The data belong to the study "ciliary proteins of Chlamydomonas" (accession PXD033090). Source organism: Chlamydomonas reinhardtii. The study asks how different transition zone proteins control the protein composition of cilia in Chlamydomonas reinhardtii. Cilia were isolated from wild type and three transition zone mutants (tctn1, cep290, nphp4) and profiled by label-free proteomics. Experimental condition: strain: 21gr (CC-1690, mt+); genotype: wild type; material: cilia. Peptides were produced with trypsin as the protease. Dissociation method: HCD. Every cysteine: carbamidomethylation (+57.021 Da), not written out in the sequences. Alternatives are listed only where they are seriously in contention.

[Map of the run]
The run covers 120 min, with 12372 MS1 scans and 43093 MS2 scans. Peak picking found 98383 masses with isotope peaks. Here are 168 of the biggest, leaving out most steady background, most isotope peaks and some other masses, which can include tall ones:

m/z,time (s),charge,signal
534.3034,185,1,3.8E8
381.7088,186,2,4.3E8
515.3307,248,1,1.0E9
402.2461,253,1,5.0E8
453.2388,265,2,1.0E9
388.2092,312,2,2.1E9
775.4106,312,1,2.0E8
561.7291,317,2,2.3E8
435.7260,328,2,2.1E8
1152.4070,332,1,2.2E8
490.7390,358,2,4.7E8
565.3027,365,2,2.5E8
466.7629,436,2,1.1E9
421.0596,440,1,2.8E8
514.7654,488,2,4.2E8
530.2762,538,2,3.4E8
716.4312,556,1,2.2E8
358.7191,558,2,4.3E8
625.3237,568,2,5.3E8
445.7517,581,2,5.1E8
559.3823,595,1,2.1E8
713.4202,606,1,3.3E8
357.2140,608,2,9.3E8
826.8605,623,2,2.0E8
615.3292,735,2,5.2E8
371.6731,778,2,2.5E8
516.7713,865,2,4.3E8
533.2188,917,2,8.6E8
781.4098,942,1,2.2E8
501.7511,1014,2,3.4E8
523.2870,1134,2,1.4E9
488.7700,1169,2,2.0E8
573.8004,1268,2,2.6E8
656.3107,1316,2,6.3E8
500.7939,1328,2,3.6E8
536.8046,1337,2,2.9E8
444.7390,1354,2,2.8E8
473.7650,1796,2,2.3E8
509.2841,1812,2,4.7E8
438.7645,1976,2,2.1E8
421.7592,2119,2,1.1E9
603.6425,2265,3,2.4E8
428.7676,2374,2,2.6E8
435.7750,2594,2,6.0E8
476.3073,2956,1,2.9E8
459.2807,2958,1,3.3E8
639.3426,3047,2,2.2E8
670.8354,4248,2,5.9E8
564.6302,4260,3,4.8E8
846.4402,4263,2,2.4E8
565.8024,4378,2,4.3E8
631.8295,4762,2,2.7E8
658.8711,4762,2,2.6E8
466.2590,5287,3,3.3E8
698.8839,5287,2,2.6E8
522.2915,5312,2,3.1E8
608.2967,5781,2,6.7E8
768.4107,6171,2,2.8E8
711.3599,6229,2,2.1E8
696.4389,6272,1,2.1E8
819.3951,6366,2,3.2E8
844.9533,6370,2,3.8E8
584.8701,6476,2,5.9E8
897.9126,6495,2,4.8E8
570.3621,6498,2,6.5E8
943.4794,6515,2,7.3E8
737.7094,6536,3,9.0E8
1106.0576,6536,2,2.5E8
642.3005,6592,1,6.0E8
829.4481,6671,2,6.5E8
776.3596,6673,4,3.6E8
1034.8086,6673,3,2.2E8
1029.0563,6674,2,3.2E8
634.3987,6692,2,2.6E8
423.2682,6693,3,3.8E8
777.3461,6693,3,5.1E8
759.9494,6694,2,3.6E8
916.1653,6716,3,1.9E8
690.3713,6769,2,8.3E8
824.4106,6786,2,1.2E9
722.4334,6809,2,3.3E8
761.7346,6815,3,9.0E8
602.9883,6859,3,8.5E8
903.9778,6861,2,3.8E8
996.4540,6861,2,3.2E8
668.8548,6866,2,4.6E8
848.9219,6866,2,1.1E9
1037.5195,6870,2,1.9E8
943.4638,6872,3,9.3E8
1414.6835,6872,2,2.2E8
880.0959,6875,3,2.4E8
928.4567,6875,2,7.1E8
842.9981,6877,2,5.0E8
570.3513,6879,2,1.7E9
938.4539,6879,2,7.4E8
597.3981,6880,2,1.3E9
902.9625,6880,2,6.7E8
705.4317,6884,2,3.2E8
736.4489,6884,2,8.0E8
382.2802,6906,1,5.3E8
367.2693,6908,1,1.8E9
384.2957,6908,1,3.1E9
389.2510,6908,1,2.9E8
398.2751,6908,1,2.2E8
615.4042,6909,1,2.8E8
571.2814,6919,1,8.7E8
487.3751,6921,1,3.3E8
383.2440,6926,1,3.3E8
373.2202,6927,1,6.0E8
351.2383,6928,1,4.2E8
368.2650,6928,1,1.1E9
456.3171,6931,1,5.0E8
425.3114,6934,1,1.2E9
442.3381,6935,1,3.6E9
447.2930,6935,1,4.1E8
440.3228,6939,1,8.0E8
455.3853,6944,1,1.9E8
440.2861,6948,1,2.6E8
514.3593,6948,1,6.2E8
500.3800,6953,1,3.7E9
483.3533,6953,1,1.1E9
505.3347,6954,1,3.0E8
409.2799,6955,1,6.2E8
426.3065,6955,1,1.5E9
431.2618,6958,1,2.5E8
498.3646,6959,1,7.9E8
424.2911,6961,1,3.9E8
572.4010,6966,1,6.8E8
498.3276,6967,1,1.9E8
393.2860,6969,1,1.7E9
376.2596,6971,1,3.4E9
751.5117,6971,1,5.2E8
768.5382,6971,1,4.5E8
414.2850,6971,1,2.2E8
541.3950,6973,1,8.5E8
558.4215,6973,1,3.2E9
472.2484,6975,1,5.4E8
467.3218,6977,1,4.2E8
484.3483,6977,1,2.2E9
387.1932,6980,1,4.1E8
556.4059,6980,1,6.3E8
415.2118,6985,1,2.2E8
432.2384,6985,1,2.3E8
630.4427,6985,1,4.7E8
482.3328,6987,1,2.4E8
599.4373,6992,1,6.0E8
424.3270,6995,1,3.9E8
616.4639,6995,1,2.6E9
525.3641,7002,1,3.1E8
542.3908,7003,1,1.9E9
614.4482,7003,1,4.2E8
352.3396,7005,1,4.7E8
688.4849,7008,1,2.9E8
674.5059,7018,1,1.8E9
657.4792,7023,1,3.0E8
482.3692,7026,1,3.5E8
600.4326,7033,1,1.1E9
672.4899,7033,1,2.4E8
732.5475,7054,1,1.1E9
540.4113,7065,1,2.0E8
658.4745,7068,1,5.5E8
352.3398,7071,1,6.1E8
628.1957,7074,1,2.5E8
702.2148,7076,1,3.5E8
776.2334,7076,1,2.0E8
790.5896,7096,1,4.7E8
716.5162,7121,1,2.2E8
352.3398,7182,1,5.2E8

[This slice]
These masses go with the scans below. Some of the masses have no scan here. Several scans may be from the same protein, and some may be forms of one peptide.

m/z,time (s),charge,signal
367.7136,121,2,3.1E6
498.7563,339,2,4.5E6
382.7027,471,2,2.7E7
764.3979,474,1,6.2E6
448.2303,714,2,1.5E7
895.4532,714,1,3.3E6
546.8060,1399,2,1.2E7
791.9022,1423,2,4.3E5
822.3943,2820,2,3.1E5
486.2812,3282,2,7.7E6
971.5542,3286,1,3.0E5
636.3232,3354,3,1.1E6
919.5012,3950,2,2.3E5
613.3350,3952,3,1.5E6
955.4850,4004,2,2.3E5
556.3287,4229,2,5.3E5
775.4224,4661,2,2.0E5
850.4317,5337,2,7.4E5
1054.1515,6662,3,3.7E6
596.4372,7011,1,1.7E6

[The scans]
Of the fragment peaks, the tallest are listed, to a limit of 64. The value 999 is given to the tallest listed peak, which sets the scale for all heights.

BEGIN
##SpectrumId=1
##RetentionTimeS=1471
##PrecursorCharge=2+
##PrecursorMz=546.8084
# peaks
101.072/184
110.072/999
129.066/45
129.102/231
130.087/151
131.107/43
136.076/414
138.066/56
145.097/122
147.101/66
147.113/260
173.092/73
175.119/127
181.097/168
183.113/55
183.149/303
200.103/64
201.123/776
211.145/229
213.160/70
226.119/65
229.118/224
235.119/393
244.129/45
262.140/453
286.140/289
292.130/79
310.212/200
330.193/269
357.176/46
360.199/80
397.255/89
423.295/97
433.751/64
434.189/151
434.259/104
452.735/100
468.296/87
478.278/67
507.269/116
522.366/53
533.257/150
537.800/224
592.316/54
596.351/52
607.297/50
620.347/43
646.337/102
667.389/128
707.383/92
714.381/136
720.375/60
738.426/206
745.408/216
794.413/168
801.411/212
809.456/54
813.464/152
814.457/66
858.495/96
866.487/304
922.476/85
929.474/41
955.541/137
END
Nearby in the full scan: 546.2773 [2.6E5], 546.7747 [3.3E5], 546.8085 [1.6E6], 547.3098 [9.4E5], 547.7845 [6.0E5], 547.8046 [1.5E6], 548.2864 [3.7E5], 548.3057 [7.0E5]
Best candidate: HPIVLVGDDK [0.99]
Protein: Dynein, 78 kDa intermediate chain, flagellar outer arm (ODA9, Q39578)
Annotated peaks:
110.07,imm H
129.10,y1-H2O+
130.09,y1-NH3+
147.11,y1+
235.12,b2+
244.13,y2-H2O+
262.14,y2+
310.21,internal PIV
330.19,b3-H2O+
423.30,internal PIVL
434.19,y4+
478.28,y9++
522.37,internal PIVLV
533.26,y5+
537.80,precursor-H2O++
646.34,y6+
745.41,y7+
813.46,b8-H2O+
858.50,y8+
955.54,y9+
Probable second peptide in the scan: DLGAAAQAHLK (2+), giving b2+ 229.12, b3+ 286.14, b4+ 357.18, y3+ 397.26, y4+ 468.30, y5+ 596.35, y6+ 667.39, y7+ 738.43, y9+ 866.49

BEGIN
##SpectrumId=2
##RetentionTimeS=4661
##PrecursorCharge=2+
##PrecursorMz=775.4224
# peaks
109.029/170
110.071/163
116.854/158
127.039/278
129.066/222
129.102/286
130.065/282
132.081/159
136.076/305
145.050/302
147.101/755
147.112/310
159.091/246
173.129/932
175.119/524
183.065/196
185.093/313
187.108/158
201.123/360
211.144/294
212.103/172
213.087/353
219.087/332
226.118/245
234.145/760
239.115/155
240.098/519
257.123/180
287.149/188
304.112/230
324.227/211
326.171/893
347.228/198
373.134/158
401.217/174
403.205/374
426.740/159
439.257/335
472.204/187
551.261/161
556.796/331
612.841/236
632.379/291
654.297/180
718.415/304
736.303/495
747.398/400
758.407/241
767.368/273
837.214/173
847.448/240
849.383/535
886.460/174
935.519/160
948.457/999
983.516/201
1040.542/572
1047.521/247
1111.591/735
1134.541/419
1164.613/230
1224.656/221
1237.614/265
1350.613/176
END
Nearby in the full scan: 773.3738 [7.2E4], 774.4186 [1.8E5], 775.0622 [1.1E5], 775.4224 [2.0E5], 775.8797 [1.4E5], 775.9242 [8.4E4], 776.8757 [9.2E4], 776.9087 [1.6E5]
Best candidate: DPLLAGHVDSTVVAR [0.99]
Protein: Uncharacterized protein (CHLRE_01g018750v5, A0A2K3E5X0)
Annotated peaks:
110.07,imm H
175.12,y1+
185.09,a2+
213.09,b2+
304.11,internal DST
324.23,internal PLL
326.17,b3+
439.26,b4+
612.84,y12++
632.38,y6+
747.40,y7+
983.52,y9+
1040.54,y10+
1111.59,y11+
1224.66,y12+

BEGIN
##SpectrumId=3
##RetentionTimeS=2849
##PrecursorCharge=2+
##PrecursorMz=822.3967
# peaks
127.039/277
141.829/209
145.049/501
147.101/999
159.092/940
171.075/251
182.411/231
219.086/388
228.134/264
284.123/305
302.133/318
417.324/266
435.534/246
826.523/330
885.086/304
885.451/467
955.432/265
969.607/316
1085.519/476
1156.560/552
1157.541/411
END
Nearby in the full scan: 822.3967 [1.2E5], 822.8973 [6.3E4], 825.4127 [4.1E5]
Best candidate: DSVWAAEATQHATTR [0.90]
Protein: Uncharacterized protein (CHLRE_01g018750v5, A0A2K3E5X0)
Annotated peaks:
159.09,imm W
284.12,b3-H2O+
302.13,b3+
885.45,y8+
1085.52,y10+
1156.56,y11+

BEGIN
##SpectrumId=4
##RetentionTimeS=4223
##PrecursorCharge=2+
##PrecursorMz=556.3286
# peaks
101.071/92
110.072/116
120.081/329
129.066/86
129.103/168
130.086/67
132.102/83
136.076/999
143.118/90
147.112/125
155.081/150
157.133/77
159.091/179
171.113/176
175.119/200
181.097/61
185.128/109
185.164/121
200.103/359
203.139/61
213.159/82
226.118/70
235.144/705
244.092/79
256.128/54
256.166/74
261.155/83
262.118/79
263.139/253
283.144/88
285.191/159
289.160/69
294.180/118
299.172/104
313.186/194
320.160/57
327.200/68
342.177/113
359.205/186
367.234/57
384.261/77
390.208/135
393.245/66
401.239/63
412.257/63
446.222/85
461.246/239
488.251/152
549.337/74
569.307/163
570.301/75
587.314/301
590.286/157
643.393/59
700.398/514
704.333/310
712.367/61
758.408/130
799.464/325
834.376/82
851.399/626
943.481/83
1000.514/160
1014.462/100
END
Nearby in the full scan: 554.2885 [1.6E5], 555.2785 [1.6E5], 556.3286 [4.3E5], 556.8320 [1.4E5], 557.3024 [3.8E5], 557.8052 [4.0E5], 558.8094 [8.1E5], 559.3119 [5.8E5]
Best candidate: AGALVLVEPSR [0.99]
Protein: Uncharacterized protein (CHLRE_01g018750v5, A0A2K3E5X0)
Annotated peaks:
101.07,a2+
129.07,b2+
175.12,y1+
200.10,b3+
285.19,a4+
313.19,b4+
342.18,y3-NH3+
359.21,y3+
384.26,a5+
412.26,b5+
488.25,y4+
569.31,y5-H2O+
587.31,y5+
700.40,y6+
799.46,y7+

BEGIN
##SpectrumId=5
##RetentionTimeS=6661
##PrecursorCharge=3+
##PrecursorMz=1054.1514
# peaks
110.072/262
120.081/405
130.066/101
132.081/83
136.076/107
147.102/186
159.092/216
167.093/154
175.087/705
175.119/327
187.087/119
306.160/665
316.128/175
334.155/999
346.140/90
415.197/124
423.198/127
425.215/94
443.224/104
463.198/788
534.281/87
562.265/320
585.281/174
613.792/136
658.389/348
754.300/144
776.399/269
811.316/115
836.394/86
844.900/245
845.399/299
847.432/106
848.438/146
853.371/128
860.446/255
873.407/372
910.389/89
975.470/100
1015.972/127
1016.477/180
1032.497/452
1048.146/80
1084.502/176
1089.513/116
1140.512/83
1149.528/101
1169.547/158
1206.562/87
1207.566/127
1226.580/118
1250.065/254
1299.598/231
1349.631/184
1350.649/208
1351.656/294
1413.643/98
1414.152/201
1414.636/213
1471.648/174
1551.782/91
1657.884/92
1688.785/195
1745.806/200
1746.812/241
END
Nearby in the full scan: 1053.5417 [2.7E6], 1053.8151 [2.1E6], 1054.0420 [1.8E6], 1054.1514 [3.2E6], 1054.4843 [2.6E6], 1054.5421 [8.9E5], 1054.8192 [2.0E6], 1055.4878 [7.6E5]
Best candidate: SEGWTADVAEHYNM[Oxidation]IDMYQADTVALRR selected as M+2 [0.55]; else SEGWTADVAEHYNMIDM[Oxidation]YQADTVALRR selected as M+2 [0.05]
Protein: Uncharacterized protein (CHLRE_01g018750v5, A0A2K3E5X0), if the peptide is right
Annotated peaks, assuming the first:
110.07,imm H
136.08,imm Y
159.09,imm W
175.12,y1+
776.40,y13++
1206.56,y20++
1299.60,y22++
1414.64,b25++
1551.78,y13+

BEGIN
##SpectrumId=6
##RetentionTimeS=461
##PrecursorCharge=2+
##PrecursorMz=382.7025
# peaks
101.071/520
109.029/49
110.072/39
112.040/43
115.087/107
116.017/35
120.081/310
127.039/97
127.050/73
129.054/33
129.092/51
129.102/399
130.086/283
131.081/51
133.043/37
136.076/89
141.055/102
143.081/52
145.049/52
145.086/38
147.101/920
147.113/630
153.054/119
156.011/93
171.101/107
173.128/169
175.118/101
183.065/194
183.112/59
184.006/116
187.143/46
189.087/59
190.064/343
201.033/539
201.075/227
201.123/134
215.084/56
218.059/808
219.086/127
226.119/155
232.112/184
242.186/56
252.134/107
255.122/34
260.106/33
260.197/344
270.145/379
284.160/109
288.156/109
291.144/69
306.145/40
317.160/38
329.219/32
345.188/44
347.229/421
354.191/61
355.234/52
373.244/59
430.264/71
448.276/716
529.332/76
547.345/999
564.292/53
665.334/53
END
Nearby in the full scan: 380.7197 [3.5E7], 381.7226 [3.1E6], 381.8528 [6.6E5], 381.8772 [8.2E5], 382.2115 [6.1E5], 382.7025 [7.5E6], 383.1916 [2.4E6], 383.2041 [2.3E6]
Best candidate: GCVTSLK [0.99]
Protein: Dynein, 78 kDa intermediate chain, flagellar outer arm (ODA9, Q39578)
Annotated peaks:
129.10,y1-H2O+
130.09,y1-NH3+
133.04,imm C(cam)
147.11,y1+
173.13,internal VT-CO
183.11,internal VT-H2O
189.09,internal TS
190.06,a2+
201.12,internal VT
218.06,b2+
232.11,internal CV-CO
242.19,y2-H2O+
260.11,internal CV
260.20,y2+
270.15,internal VTS-H2O
288.16,internal VTS
329.22,y3-H2O+
345.19,y6-H2O++
347.23,y3+
354.19,y6++
430.26,y4-H2O+
448.28,y4+
529.33,y5-H2O+
547.35,y5+

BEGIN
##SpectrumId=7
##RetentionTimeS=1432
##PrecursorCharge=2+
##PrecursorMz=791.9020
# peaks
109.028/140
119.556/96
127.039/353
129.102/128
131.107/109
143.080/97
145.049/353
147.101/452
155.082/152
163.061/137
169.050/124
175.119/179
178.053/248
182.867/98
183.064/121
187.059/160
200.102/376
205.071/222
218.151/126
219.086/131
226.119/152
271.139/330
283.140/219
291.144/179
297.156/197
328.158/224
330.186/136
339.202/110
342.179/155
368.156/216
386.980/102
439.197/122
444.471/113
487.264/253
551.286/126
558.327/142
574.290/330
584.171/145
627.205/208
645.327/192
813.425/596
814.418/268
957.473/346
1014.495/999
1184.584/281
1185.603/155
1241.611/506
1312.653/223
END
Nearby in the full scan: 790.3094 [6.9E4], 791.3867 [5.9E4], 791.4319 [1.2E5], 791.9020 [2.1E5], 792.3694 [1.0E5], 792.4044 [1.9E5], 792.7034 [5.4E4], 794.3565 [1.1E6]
Best candidate: GAAAAGGLGGSPAASPSGAR [0.99]
Protein: Uncharacterized protein (CHLRE_01g018750v5, A0A2K3E5X0)
Annotated peaks:
143.08,internal AA
175.12,y1+
200.10,b3+
271.14,b4+
342.18,b5+
487.26,y5+
551.29,b8-H2O+
574.29,y6+
645.33,y7+
813.43,y9+
957.47,y11+
1014.50,y12+
1184.58,y14+
1241.61,y15+
1312.65,y16+

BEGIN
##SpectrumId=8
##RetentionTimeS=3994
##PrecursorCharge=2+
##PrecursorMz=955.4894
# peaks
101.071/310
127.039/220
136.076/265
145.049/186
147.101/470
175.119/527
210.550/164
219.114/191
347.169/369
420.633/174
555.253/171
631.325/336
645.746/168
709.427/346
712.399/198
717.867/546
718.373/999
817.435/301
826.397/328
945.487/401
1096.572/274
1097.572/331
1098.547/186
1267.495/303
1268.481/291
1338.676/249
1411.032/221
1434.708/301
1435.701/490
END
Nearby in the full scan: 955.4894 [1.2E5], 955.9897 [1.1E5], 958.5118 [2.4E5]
Best candidate: FAQQPPGSPGPLTPGAGSSR selected as M+1 [0.80]
Protein: Uncharacterized protein (CHLRE_01g018750v5, A0A2K3E5X0), if the peptide is right
Annotated peaks:
101.07,imm Q
175.12,y1+
219.11,b2+
347.17,b3+
555.25,b5-NH3+
631.33,y7+
717.87,y16++
718.37,y16++ 13C
1096.57,y12+
1097.57,y12+ 13C
1434.71,y16+
1435.70,y16+ 13C

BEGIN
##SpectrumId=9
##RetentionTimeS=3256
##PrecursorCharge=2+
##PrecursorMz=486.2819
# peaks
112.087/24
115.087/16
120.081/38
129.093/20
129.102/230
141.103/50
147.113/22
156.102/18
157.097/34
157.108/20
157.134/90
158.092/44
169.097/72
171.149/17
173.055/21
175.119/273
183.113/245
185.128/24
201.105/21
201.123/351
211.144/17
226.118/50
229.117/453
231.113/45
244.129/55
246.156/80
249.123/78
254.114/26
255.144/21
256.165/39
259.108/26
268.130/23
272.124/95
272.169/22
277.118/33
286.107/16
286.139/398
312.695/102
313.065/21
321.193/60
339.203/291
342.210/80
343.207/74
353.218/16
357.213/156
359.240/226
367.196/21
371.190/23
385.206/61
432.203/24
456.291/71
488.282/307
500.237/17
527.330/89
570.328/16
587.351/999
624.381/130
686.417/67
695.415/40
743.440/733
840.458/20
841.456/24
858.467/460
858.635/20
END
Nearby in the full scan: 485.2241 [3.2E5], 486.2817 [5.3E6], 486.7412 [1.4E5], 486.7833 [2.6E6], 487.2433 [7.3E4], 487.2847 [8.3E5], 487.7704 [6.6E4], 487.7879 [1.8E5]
Best candidate: LDGVVEIAR [0.99]
Protein: Dynein, 78 kDa intermediate chain, flagellar outer arm (ODA9, Q39578)
Annotated peaks:
112.09,imm R-NH3
129.10,internal GV-CO
157.10,internal GV
157.11,y1-H2O+
157.13,internal IA-CO
158.09,y1-NH3+
173.06,internal DG
175.12,y1+
185.13,internal IA
201.12,a2+
229.12,b2+
246.16,y2+
256.17,internal GVV
268.13,b3-H2O+
272.12,internal DGV
286.14,b3+
342.21,y3-NH3+
357.21,a4+
359.24,y3+
367.20,b4-H2O+
371.19,internal DGVV
385.21,b4+
488.28,y4+
570.33,y5-NH3+
587.35,y5+
686.42,y6+
743.44,y7+
840.46,y8-H2O+
858.47,y8+

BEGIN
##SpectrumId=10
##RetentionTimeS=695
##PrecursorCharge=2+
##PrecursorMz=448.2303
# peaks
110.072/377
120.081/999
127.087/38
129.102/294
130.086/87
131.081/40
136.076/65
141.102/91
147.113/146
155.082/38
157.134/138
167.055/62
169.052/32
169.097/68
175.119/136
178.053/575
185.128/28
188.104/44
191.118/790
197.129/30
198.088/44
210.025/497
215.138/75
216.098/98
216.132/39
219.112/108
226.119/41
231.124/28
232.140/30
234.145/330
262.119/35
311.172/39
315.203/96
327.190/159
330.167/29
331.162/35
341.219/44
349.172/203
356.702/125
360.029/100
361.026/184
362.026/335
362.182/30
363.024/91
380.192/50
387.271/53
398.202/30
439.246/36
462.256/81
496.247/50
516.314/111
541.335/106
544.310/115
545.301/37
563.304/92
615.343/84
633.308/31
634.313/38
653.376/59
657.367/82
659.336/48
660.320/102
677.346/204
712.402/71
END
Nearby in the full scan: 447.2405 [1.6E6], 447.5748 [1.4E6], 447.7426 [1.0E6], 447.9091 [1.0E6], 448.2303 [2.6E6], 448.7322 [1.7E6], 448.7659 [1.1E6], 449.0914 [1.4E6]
Best candidate: AFNTIDSK [0.99]
Protein: Outer dynein arm-docking complex protein DC3 (ODA14, Q7Y0H2)
Annotated peaks:
120.08,imm F
129.10,y1-H2O+
130.09,y1-NH3+
147.11,y1+
191.12,a2+
216.13,y2-H2O+
219.11,b2+
234.15,y2+
330.17,internal TID
331.16,y3-H2O+
349.17,y3+
462.26,y4+
563.30,y5+
659.34,y6-H2O+
660.32,y6-NH3+
677.35,y6+

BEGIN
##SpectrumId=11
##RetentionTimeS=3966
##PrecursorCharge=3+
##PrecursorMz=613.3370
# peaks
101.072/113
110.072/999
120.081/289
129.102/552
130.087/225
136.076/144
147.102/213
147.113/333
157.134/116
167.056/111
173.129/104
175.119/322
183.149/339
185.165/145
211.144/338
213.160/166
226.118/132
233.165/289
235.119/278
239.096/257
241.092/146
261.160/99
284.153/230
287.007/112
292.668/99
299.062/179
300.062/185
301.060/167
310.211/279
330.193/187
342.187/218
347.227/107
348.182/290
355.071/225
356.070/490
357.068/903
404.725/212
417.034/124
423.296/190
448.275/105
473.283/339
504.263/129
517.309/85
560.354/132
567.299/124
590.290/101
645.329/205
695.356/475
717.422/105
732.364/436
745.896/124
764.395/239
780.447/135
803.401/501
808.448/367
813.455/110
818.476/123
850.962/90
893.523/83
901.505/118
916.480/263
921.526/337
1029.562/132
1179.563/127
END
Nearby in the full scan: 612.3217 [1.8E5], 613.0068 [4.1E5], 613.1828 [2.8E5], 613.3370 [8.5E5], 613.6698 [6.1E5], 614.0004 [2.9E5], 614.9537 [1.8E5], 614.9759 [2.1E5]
Compared with scan 1, the neutral mass is about 745.39 Da heavier. The peaks in common include scan 1's b2+ and y1+. Shifted by that mass, divided by the ion's charge: that scan's y4+ to 1179.56 (y11+ here), y9++ to 850.96 (y16++ here).
Best candidate: HPIVLVGDDKGCVTSLK [0.98]
Protein: Dynein, 78 kDa intermediate chain, flagellar outer arm (ODA9, Q39578)
Annotated peaks:
110.07,imm H
129.10,y1-H2O+
130.09,y1-NH3+
147.11,y1+
235.12,b2+
310.21,internal PIV
330.19,b3-H2O+
347.23,y3+
423.30,internal PIVL
448.28,y4+
504.26,y9++
560.35,b5+
590.29,y11++
745.90,y14++
764.40,y7+
813.46,b8-H2O+
850.96,y16++
1179.56,y11+
Probable second peptide in the scan: RGQPQQLLLASGDQAVR (3+), giving y1+ 175.12, b3+ 342.19, y4+ 473.28, b5+ 567.30, y6+ 645.33, b6+ 695.36, y7+ 732.36, y8+ 803.40, y9+ 916.48, b8+ 921.53, y10+ 1029.56

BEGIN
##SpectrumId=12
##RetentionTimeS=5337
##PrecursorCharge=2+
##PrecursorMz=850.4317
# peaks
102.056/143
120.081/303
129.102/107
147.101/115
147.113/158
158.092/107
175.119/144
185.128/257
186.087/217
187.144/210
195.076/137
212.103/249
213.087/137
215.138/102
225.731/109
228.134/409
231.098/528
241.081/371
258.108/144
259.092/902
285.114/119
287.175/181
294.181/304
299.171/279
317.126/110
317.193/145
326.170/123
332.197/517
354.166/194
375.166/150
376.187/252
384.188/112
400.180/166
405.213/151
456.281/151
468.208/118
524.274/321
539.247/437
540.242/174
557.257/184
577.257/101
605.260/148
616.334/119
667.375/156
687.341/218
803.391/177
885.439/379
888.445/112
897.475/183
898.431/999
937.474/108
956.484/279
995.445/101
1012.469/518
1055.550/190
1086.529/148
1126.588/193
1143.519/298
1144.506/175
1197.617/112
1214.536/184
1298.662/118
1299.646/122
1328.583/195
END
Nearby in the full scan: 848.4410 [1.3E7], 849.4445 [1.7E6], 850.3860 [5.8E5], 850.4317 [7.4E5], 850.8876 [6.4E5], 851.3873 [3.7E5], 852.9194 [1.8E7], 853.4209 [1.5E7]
Best candidate: SAGSVTAAVAPGDLADAAR [0.90]
Protein: Uncharacterized protein (CHLRE_01g018750v5, A0A2K3E5X0)
Annotated peaks:
158.09,y1-NH3+
175.12,y1+
285.11,b4-H2O+
317.19,y3+
384.19,b5-H2O+
616.33,y6+
885.44,y9+
956.48,y10+
1055.55,y11+
1126.59,y12+
1197.62,b14+
1298.66,y14+
Probable second peptide in the scan: EEINAMNPNYTEFK (2+), giving y1+ 147.11, b2+ 259.09, y2+ 294.18, y4+ 524.27, b5+ 557.26, y7+ 898.43, y8+ 1012.47, y9+ 1143.52

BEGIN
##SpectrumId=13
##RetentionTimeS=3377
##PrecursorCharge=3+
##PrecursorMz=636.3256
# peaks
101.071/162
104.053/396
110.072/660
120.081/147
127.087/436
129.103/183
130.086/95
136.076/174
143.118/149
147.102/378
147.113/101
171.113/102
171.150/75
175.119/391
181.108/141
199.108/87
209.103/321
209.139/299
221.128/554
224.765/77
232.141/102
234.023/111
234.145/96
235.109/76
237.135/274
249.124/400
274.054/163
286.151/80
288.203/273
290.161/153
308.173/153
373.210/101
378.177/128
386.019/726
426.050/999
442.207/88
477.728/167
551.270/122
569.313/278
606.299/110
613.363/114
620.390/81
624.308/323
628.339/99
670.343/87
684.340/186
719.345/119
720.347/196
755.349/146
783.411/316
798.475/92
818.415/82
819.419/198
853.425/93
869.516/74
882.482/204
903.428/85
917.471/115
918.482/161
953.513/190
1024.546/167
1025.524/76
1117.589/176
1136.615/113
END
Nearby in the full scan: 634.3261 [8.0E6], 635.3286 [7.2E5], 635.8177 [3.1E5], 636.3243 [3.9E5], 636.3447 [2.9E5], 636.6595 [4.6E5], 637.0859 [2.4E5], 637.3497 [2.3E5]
Best candidate: HVAATSGMQAAVVDSHLGR [0.99]
Protein: Uncharacterized protein (CHLRE_01g018750v5, A0A2K3E5X0)
Annotated peaks:
101.07,imm Q
104.05,imm M
110.07,imm H
175.12,y1+
209.14,a2+
232.14,y2+
237.14,b2+
290.16,b3-H2O+
308.17,b3+
378.18,b8++
442.21,b9++
477.73,b10++
569.31,y5+
606.30,b7-H2O+
624.31,b7+
684.34,y6+
755.35,b8+
783.41,y7+
882.48,y8+
953.51,y9+
1024.55,y10+

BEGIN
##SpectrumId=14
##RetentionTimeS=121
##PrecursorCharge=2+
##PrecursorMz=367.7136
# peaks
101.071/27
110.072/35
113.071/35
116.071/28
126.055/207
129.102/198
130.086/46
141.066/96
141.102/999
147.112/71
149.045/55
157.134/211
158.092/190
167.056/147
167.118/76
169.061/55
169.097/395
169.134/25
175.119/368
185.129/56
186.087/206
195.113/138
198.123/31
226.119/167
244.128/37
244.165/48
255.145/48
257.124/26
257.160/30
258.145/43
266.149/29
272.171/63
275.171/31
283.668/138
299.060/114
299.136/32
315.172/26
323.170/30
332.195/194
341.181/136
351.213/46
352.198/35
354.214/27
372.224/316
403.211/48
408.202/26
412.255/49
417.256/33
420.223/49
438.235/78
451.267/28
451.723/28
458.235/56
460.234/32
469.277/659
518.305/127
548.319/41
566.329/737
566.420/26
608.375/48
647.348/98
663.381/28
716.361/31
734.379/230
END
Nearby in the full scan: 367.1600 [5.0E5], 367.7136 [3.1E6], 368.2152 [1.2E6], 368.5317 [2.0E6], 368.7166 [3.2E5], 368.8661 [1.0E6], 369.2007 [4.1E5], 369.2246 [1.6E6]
Best candidate: APPPPQK [0.99]
Protein: Outer dynein arm-docking complex protein DC3 (ODA14, Q7Y0H2)
Annotated peaks:
101.07,imm Q
129.10,y1-H2O+
130.09,y1-NH3+
141.10,a2+
147.11,y1+
167.12,internal PP-CO
169.10,b2+
195.11,internal PP
198.12,internal PQ-CO
226.12,internal PQ
257.16,y2-H2O+
258.15,y2-NH3+
266.15,b3+
275.17,y2+
283.67,y5++
323.17,internal PPQ
332.20,y6++
354.21,y3-H2O+
372.22,y3+
420.22,internal PPPQ
451.27,y4-H2O+
469.28,y4+
566.33,y5+
663.38,y6+
Probable second peptide in the scan: LANASETNKR (3+), giving y1+ 175.12, b2+ 185.13, y3+ 417.26, y4+ 518.31, y5+ 647.35, y6+ 734.38

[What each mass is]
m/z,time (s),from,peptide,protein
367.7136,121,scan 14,APPPPQK,ODA14
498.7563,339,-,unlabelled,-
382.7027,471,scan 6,GCVTSLK,ODA9
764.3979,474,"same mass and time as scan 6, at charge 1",GCVTSLK,ODA9
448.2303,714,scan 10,AFNTIDSK,ODA14
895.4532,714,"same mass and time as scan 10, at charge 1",AFNTIDSK,ODA14
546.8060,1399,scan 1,HPIVLVGDDK,ODA9
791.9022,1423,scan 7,GAAAAGGLGGSPAASPSGAR,Uncharacterized protein (A0A2K3E5X0)
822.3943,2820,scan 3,DSVWAAEATQHATTR,Uncharacterized protein (A0A2K3E5X0)
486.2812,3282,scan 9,LDGVVEIAR,ODA9
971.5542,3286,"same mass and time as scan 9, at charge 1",LDGVVEIAR,ODA9
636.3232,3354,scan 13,HVAATSGMQAAVVDSHLGR,Uncharacterized protein (A0A2K3E5X0)
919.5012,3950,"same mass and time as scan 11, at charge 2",HPIVLVGDDKGCVTSLK,ODA9
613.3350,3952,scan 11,HPIVLVGDDKGCVTSLK,ODA9
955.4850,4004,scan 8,FAQQPPGSPGPLTPGAGSSR selected as M+1 (uncertain),"Uncharacterized protein (A0A2K3E5X0), if the peptide is right"
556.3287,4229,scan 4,AGALVLVEPSR,Uncharacterized protein (A0A2K3E5X0)
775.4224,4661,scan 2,DPLLAGHVDSTVVAR,Uncharacterized protein (A0A2K3E5X0)
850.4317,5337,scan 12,SAGSVTAAVAPGDLADAAR,Uncharacterized protein (A0A2K3E5X0)
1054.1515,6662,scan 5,SEGWTADVAEHYNM[Oxidation]IDMYQADTVALRR selected as M+2 (uncertain),"Uncharacterized protein (A0A2K3E5X0), if the peptide is right"
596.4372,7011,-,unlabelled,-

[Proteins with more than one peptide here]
- Scans 1, 6, 9 and 11: 4 peptides of Dynein, 78 kDa intermediate chain, flagellar outer arm (ODA9, Q39578). These scans cover residues 622-638 and 663-671 of its 683 residues.
- Scans 2, 3, 4, 7, 12 and 13: 6 peptides of Uncharacterized protein (CHLRE_01g018750v5, A0A2K3E5X0). These scans cover residues 175-189, 444-454, 737-756, 941-959, 1424-1442 and 1498-1512 of its 1841 residues. Scans 5 and 8 may belong here too.
- Scans 10 and 14: 2 peptides of Outer dynein arm-docking complex protein DC3 (ODA14, Q7Y0H2). These scans cover residues 22-29 and 176-182 of its 184 residues.